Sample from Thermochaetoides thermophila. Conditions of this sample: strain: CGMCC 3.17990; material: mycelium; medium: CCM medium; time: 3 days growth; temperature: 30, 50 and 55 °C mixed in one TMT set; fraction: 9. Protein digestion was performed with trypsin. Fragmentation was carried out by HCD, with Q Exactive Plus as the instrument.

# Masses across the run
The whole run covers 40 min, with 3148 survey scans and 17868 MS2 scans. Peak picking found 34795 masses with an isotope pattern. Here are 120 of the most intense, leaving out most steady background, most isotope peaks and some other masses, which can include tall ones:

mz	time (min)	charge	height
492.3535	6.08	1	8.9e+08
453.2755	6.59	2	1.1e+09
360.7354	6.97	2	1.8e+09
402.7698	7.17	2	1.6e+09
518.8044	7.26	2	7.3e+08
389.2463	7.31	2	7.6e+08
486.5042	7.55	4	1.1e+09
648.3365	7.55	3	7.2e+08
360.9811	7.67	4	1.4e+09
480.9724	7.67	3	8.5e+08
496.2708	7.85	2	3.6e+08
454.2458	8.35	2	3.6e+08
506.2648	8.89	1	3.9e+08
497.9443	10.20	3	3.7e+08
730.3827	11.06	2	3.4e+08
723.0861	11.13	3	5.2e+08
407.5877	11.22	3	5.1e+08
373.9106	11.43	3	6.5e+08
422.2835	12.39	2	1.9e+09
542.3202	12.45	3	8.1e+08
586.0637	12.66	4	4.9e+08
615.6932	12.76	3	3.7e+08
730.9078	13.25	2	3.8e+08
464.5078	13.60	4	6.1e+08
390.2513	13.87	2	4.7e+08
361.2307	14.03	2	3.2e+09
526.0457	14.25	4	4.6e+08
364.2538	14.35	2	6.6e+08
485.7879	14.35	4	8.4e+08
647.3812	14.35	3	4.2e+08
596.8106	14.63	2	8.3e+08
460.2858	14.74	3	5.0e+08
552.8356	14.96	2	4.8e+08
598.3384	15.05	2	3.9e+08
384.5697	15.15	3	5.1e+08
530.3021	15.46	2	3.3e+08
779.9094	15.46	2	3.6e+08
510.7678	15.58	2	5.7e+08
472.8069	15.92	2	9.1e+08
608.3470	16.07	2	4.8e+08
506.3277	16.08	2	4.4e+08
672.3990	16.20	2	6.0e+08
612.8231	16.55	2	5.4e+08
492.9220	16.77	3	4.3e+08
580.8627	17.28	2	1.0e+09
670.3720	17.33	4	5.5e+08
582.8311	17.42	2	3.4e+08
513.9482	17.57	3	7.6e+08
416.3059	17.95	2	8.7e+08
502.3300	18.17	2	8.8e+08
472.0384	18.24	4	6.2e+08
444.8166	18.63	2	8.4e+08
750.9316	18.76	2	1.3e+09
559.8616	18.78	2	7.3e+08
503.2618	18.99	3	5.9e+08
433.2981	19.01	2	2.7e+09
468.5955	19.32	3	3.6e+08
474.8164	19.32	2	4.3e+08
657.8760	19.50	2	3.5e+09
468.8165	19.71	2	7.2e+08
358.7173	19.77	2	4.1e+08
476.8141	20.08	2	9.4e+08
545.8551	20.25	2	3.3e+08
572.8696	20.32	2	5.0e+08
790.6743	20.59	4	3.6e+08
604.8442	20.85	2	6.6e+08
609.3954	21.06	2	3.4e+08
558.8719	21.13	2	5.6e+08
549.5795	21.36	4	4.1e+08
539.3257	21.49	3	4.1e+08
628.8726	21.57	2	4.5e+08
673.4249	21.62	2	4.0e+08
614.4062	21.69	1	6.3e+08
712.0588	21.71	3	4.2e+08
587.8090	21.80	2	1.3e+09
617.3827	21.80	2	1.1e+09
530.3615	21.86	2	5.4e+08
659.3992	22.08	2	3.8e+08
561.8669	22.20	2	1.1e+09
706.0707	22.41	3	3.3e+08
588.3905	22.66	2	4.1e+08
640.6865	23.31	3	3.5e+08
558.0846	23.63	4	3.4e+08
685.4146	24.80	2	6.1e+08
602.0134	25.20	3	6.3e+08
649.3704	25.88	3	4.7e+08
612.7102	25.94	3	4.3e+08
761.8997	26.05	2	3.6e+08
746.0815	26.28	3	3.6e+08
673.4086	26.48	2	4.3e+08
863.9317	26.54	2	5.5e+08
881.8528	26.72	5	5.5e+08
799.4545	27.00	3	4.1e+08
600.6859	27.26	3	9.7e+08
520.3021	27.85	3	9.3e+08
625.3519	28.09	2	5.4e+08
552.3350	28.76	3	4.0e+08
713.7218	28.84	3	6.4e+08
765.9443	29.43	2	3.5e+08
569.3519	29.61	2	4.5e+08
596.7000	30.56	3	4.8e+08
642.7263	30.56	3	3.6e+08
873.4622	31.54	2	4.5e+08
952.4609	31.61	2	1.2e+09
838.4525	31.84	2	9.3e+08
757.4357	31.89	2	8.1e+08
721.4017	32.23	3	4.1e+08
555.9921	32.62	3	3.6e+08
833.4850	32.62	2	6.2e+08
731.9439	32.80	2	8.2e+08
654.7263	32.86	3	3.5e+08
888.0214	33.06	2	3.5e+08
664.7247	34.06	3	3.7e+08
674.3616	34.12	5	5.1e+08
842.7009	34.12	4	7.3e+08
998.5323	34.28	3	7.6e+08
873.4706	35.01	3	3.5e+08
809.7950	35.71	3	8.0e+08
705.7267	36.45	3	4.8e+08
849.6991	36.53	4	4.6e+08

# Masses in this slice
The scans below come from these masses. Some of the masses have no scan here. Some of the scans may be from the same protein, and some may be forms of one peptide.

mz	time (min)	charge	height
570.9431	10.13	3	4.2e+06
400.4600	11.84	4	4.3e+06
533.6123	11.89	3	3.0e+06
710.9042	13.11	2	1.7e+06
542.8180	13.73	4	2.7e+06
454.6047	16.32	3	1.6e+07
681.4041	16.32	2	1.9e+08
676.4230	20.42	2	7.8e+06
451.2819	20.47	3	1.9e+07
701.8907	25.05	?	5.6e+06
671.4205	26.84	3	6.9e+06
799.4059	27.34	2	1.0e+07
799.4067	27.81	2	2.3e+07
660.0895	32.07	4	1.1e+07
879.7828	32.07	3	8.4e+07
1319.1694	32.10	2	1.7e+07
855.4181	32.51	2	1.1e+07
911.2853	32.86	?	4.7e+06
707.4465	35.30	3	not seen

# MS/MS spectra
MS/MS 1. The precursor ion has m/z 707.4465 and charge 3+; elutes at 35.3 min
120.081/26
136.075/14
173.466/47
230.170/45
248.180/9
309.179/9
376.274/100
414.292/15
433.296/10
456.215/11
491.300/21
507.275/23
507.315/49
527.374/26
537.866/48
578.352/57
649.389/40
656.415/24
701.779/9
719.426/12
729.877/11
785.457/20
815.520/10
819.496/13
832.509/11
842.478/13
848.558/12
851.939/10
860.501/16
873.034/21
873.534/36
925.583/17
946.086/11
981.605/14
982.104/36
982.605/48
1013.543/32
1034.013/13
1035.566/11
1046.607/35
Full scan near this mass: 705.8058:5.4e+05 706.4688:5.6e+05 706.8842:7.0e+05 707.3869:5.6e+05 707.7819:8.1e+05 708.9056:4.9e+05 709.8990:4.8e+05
Assignments: 376.274 y1, 491.300 y2, 848.558 y3, 537.866 y5^2, 719.426 b5, 832.509 b6, 1046.607 b8, 815.520 b11^2, 873.034 b12^2, 873.534 y11-17^2, 120.081 imm F, 230.170 cleaved tag
Possible peptides:
  (tmt)-AGLTFLVDLIK(tmt)N(deam)K(tmt) (98%)

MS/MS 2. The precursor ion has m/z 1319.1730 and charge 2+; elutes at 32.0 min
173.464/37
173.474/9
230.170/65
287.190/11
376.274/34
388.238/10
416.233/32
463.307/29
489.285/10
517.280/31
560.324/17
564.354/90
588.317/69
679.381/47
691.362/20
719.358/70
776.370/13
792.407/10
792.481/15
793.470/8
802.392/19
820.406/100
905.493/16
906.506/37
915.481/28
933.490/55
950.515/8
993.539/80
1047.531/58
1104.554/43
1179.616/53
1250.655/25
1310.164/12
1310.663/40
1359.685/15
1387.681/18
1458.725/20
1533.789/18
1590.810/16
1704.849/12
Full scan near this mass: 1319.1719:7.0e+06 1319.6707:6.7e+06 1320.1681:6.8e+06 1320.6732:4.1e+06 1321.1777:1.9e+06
Assignments: 376.274 y1, 463.307 y2, 564.354 y3, 679.381 y4, 906.506 y6, 993.539 y7, 1179.616 y8, 1250.655 y9, 1533.789 y11, 1590.810 y12, 1704.849 y13, 287.190 b1, 416.233 b2, 517.280 b3, 588.317 b4, 719.358 b5, 820.406 b6, 933.490 b7, 1047.531 b8, 1104.554 b9, 1387.681 b11, 1458.725 b12, 802.392 b6-18, 915.481 b7-18, 388.238 a2, 489.285 a3, 560.324 a4, 691.362 a5, 792.407 a6, 905.493 a7, 1359.685 a11, 1310.164 prec-18^2, 1310.663 prec-17^2, 230.170 cleaved tag
Possible peptides:
  (tmt)-GETAMTINGPWAWSNIDTSK(tmt) (99%)

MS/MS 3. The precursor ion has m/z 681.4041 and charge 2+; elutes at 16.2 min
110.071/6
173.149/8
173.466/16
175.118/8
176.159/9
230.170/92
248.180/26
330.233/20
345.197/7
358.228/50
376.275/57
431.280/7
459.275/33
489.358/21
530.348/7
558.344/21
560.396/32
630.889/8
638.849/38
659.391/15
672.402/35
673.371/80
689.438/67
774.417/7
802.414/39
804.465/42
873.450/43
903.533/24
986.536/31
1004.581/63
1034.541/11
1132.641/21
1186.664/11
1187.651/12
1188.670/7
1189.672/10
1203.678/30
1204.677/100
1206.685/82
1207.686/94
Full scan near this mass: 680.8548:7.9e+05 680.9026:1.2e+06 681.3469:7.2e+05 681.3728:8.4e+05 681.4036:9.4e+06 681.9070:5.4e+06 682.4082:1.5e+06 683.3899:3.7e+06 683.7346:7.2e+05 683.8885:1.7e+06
Assignments: 376.275 y1, 489.358 y2, 560.396 y3, 689.438 y4, 804.465 y5, 903.533 y6, 1004.581 y7, 358.228 b1, 459.275 b2, 558.344 b3, 673.371 b4, 802.414 b5, 873.450 b6, 986.536 b7, 330.233 a1, 431.280 a2, 530.348 a3, 774.417 a5, 672.402 prec-18^2, 230.170 cleaved tag
Possible peptides:
  (tmt)-QTVDEALK(tmt) (99%)

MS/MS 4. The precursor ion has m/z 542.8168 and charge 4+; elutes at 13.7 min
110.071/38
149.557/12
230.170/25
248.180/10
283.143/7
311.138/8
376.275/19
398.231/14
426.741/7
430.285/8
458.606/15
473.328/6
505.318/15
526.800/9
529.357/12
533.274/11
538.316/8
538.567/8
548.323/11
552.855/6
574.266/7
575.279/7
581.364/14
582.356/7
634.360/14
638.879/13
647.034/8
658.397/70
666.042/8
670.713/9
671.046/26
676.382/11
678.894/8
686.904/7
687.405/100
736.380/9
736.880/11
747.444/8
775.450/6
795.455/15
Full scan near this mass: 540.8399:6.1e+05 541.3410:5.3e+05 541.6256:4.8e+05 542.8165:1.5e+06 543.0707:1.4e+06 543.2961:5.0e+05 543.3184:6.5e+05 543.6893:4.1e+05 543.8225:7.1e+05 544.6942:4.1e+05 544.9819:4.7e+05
Assignments: 376.275 y1, 505.318 y2, 634.360 y3, 747.444 y4, 552.855 y5^2, 638.879 y6^2, 687.405 y7^2, 458.606 y7^3, 430.285 b2, 529.357 b3, 658.397 b4, 795.455 b5, 398.231 b5^2, 678.894 y7-17^2, 538.316 prec-18^4, 538.567 prec-17^4, 110.071 imm H, 230.170 cleaved tag
Possible peptides:
  (tmt)-VTVEHPD(cam)K(tmt)LEEK(tmt) (90%)

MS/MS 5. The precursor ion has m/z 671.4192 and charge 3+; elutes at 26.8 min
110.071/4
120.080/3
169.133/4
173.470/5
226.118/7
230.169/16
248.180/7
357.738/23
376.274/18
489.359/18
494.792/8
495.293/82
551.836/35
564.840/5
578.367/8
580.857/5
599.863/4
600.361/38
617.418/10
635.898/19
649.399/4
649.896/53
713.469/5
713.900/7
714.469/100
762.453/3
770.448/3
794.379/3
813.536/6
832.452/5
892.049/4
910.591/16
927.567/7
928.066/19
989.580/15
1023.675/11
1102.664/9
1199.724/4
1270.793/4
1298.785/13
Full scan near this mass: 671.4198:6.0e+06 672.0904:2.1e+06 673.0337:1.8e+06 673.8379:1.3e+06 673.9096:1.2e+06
Assignments: 376.274 y1, 489.359 y2, 617.418 y3, 714.469 y4, 357.738 y4^2, 813.536 y5, 910.591 y6, 1023.675 y7, 989.580 b4, 495.293 b4^2, 1102.664 b5, 551.836 b5^2, 1199.724 b6, 600.361 b6^2, 1298.785 b7, 649.896 b7^2, 762.453 b9^2, 1270.793 a7, 226.118 internal PQ, 230.169 cleaved tag
Possible peptides:
  (tmt)-WK(tmt)TDLPVPQLK(tmt) (99%)

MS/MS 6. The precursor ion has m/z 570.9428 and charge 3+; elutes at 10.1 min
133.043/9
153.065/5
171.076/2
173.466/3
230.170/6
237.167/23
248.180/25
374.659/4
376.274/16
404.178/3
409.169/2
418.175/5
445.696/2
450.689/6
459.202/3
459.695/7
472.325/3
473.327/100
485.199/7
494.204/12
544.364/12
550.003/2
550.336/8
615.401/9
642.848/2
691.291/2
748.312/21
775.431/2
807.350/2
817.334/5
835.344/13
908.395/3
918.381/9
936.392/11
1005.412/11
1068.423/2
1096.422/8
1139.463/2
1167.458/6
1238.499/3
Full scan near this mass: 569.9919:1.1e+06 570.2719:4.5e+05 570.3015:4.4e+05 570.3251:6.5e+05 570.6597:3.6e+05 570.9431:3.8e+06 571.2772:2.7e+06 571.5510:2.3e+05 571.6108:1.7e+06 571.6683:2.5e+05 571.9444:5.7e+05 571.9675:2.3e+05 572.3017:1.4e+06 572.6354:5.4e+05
Assignments: no ion series assigned
Possible peptides: none found

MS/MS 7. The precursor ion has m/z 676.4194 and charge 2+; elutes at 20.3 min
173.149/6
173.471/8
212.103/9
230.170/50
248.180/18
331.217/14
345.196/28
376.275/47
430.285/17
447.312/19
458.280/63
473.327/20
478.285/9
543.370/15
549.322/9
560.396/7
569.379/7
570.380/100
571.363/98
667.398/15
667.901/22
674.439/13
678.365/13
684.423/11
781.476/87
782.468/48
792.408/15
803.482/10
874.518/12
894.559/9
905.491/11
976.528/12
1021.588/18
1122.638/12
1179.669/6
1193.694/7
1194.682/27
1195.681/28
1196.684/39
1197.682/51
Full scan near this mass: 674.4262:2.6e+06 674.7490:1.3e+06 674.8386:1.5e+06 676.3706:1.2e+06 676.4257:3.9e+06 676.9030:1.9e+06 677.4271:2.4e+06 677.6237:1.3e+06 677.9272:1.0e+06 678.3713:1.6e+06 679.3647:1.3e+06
Assignments: 376.275 y1, 473.327 y2, 570.380 y3, 684.423 y4, 781.476 y5, 894.559 y6, 345.196 b1, 458.280 b2, 571.363 b3, 667.398 y4-17, 430.285 a2, 543.370 a3, 667.901 prec-17^2, 212.103 internal PN, 230.170 cleaved tag
Possible peptides:
  (tmt)-DLLPNPPK(tmt) (99%)

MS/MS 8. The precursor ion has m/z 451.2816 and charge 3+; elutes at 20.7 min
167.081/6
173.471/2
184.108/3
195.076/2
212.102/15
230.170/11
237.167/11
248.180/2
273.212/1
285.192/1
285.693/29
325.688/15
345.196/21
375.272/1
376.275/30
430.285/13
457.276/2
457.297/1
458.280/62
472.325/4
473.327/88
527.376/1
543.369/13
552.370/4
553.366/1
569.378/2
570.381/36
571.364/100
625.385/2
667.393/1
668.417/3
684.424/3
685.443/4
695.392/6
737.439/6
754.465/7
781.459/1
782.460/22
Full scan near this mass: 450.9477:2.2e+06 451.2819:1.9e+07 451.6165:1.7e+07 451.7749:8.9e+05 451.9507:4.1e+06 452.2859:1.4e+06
Same neutral mass as scan 7, at another charge and at about the same time. Shared peaks include scan 7's b1, b2, b3, y1, y2, y3 and y4.
Assignments: 376.275 y1, 473.327 y2, 237.167 y2^2, 570.381 y3, 285.693 y3^2, 684.424 y4, 345.196 b1, 458.280 b2, 571.364 b3, 668.417 b4, 782.460 b5, 552.370 y3-18, 667.393 y4-17, 430.285 a2, 543.369 a3, 754.465 a5, 184.108 internal PN-28, 212.102 internal PN, 230.170 cleaved tag
Possible peptides:
  (tmt)-DLLPNPPK(tmt) (99%)

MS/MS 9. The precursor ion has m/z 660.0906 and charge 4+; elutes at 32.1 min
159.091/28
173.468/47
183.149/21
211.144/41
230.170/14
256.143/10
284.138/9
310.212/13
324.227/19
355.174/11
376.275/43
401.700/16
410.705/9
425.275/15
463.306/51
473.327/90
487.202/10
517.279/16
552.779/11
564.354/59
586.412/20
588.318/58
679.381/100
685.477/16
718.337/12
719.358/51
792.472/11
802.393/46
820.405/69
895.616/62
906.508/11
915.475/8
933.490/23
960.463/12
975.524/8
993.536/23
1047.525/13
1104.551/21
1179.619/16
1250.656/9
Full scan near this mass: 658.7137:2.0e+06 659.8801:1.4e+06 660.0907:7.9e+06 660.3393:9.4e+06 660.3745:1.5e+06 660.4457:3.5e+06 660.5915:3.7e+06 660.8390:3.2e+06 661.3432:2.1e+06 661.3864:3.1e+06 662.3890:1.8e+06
Same neutral mass as scan 2, at another charge and at about the same time. Recurring here: scan 2's y1, y2, y3, y4, y6, y7, y8 and y9.
Assignments: 376.275 y1, 463.306 y2, 564.354 y3, 679.381 y4, 792.472 y5, 906.508 y6, 993.536 y7, 1179.619 y8, 1250.656 y9, 517.279 b3, 588.318 b4, 719.358 b5, 820.405 b6, 933.490 b7, 1047.525 b8, 1104.551 b9, 975.524 y7-18, 802.393 b6-18, 915.475 b7-18, 256.143 internal PW-28, 284.138 internal PW, 355.174 internal PWA, 159.091 imm W, 230.170 cleaved tag
Possible peptides:
  (tmt)-GETAMTINGPWAWSNIDTSK(tmt) (99%)

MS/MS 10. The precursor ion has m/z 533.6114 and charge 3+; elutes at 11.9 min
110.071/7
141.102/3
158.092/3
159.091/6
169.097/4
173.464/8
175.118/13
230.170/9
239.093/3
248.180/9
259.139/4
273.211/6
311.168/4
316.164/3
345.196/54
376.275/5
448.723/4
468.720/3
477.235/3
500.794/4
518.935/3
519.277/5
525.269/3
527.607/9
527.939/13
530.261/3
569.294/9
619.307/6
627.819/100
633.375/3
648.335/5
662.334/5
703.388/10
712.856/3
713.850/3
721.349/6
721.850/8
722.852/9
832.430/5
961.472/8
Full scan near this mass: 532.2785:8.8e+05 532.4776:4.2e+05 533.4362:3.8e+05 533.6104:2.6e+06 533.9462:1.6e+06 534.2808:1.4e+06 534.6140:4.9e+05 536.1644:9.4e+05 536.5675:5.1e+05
Assignments: 175.118 y1, 703.388 y6, 832.430 y7, 961.472 y8, 627.819 y10^2, 345.196 b1, 448.723 b5^2, 477.235 b6^2, 569.294 b8^2, 662.334 b9^2, 712.856 b10^2, 158.092 y1-17, 259.139 y2-17, 619.307 y10-17^2, 311.168 b3-17^2, 468.720 b6-17^2, 527.607 prec-18^3, 527.939 prec-17^3, 110.071 imm H, 159.091 imm W, 230.170 cleaved tag
Possible peptides:
  (tmt)-DHREEGLAWTR (99%)

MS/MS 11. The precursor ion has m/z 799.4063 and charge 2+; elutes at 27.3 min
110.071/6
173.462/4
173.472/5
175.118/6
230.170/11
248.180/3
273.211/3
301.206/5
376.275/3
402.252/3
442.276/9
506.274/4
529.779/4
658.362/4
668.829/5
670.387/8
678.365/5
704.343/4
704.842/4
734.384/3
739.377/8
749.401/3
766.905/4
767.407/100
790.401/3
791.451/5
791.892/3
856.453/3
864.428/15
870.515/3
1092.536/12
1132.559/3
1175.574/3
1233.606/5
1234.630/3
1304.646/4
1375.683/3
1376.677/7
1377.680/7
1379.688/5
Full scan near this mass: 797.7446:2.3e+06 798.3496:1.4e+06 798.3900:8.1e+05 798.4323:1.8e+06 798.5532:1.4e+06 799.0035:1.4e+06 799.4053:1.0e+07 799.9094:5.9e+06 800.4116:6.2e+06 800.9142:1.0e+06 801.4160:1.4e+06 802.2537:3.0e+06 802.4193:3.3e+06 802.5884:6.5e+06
Assignments: 175.118 y1, 506.274 y4, 734.384 y6, 301.206 b1, 402.252 b2, 678.365 b4, 749.401 b5, 864.428 b6, 1092.536 b8, 442.276 y4-64, 670.387 y6-64, 856.453 y8-64, 1132.559 y10-64, 1233.606 y11-64, 1175.574 b9-64, 273.211 a1, 767.407 prec-64^2, 790.401 prec-18^2, 230.170 cleaved tag
Possible peptides:
  (tmt)-ATFEADLDM(ox)IAR (99%)

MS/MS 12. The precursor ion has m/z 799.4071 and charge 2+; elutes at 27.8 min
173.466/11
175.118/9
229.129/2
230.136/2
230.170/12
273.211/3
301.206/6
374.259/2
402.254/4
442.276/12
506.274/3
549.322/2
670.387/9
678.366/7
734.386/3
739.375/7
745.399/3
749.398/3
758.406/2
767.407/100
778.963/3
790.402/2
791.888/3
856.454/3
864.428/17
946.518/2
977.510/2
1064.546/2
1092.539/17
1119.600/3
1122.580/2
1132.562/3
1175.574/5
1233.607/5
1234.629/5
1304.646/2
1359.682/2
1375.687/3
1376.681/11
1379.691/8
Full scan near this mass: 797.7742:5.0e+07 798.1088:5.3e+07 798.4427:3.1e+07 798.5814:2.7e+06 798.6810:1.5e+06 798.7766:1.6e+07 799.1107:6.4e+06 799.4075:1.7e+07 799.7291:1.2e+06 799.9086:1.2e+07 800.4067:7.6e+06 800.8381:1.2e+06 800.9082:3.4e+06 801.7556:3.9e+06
Same precursor as scan 11. Shared peaks include that scan's b2, b4, b5, b6, b8, y1, y4 and y6.
Assignments: 175.118 y1, 506.274 y4, 734.386 y6, 301.206 b1, 402.254 b2, 549.322 b3, 678.366 b4, 749.398 b5, 864.428 b6, 977.510 b7, 1092.539 b8, 229.129 y2-17, 442.276 y4-64, 670.387 y6-64, 856.454 y8-64, 1132.562 y10-64, 1233.607 y11-64, 1175.574 b9-64, 273.211 a1, 374.259 a2, 1064.546 a8, 767.407 prec-64^2, 790.402 prec-18^2, 230.170 cleaved tag
Possible peptides:
  (tmt)-ATFEADLDM(ox)IAR (99%)

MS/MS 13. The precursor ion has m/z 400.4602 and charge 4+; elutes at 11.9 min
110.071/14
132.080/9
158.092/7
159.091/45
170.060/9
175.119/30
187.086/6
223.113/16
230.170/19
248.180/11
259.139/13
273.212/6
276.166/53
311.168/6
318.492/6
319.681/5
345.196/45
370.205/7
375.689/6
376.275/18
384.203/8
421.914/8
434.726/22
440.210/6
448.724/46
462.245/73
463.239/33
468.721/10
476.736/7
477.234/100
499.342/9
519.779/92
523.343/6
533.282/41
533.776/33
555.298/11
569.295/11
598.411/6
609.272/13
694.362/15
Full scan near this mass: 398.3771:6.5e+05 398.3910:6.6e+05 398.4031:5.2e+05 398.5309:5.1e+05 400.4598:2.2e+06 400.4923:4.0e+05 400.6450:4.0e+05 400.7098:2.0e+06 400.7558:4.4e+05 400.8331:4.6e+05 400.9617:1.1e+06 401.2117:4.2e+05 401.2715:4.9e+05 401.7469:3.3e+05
The same neutral mass as scan 10, at another charge and at about the same time. The peaks in common include that scan's b1, b5^2, b6^2, b8^2 and y1.
Assignments: 175.119 y1, 276.166 y2, 462.245 y3, 533.282 y4, 345.196 b1, 319.681 b3^2, 384.203 b4^2, 448.724 b5^2, 477.234 b6^2, 318.492 b6^3, 533.776 b7^2, 569.295 b8^2, 158.092 y1-17, 259.139 y2-17, 223.113 y3-17^2, 311.168 b3-17^2, 375.689 b4-17^2, 440.210 b5-17^2, 468.721 b6-17^2, 110.071 imm H, 159.091 imm W, 230.170 cleaved tag
Possible peptides:
  (tmt)-DHREEGLAWTR (99%)

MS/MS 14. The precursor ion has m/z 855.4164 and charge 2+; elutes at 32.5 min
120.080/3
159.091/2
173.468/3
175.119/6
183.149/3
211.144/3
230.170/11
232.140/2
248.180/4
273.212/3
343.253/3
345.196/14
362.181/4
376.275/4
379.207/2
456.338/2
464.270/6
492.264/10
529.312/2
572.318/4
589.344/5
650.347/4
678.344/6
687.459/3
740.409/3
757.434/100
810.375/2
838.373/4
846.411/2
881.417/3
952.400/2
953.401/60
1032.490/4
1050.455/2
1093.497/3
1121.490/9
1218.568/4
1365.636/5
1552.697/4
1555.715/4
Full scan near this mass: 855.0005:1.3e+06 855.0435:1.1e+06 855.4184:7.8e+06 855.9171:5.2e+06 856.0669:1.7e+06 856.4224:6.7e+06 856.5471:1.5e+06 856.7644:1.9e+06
Assignments: 175.119 y1, 232.140 y2, 379.207 y3, 589.344 y5, 757.434 y7, 1032.490 y9, 1365.636 y11, 345.196 b1, 492.264 b2, 678.344 b3, 838.373 b4, 953.401 b5, 1050.455 b6, 1121.490 b7, 362.181 y3-17, 572.318 y5-17, 740.409 y7-17, 464.270 a2, 650.347 a3, 810.375 a4, 1093.497 a7, 846.411 prec-18^2, 183.149 internal PI-28, 211.144 internal PI, 120.080 imm F, 159.091 imm W, 230.170 cleaved tag
Possible peptides:
  (tmt)-DFWC(cam)DPAPIFGR (99%)

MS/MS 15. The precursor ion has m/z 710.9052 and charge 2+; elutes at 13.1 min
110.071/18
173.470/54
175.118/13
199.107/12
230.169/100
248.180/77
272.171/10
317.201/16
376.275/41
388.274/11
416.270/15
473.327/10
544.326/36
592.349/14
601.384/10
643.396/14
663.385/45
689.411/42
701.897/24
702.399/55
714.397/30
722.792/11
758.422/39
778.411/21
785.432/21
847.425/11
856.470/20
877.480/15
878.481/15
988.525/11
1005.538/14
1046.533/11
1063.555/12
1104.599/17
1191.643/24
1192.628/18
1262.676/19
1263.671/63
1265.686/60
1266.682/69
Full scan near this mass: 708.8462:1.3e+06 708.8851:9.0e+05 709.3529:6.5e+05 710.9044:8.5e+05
Assignments: 376.275 y1, 878.481 y6, 988.525 b7, 416.270 y2-17, 701.897 prec-18^2, 702.399 prec-17^2, 230.169 cleaved tag
Possible peptides:
  (tmt)-ELAEQTSGK(tmt) (40%)

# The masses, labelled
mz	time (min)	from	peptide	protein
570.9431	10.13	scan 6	unlabelled	-
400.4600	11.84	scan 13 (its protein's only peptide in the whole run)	(tmt)-DHREEGLAWTR	Uncharacterized protein (G0S1T6) (rests on one peptide)
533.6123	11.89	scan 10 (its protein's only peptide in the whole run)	(tmt)-DHREEGLAWTR	Uncharacterized protein (G0S1T6) (rests on one peptide)
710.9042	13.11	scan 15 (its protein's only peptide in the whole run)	(tmt)-ELAEQTSGK(tmt) (only a guess)	H/ACA ribonucleoprotein complex subunit NOP10 (G0S761), if the peptide is right (rests on one peptide)
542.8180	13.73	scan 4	(tmt)-VTVEHPD(cam)K(tmt)LEEK(tmt)	malE
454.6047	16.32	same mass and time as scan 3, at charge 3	(tmt)-QTVDEALK(tmt)	malE
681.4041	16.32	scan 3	(tmt)-QTVDEALK(tmt)	malE
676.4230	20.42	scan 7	(tmt)-DLLPNPPK(tmt)	malE
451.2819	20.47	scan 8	(tmt)-DLLPNPPK(tmt)	malE
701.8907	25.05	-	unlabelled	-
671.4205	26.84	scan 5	(tmt)-WK(tmt)TDLPVPQLK(tmt)	Probable quinone oxidoreductase (G0S805)
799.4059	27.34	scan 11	(tmt)-ATFEADLDM(ox)IAR	Probable quinone oxidoreductase (G0S805)
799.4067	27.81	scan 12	(tmt)-ATFEADLDM(ox)IAR	Probable quinone oxidoreductase (G0S805)
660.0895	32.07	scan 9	(tmt)-GETAMTINGPWAWSNIDTSK(tmt)	malE
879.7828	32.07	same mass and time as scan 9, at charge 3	(tmt)-GETAMTINGPWAWSNIDTSK(tmt)	malE
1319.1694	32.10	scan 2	(tmt)-GETAMTINGPWAWSNIDTSK(tmt)	malE
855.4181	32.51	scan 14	(tmt)-DFWC(cam)DPAPIFGR	Palmitoyltransferase (G0S400)
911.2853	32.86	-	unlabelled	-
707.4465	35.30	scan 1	(tmt)-AGLTFLVDLIK(tmt)N(deam)K(tmt)	malE

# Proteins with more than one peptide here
- Scans 1, 2, 3, 4, 7, 8 and 9: 5 peptides of Maltose/maltodextrin-binding periplasmic protein (malE, P0AEX9, Escherichia coli). These scans cover residues 61-72, 146-153, 216-228, 246-265 and 381-388 of its 396 residues.
- Scans 5, 11 and 12: 2 peptides of Probable quinone oxidoreductase (CTHT_0037650, G0S805, Chaetomium thermophilum). These scans cover residues 24-34 and 236-247 of its 340 residues.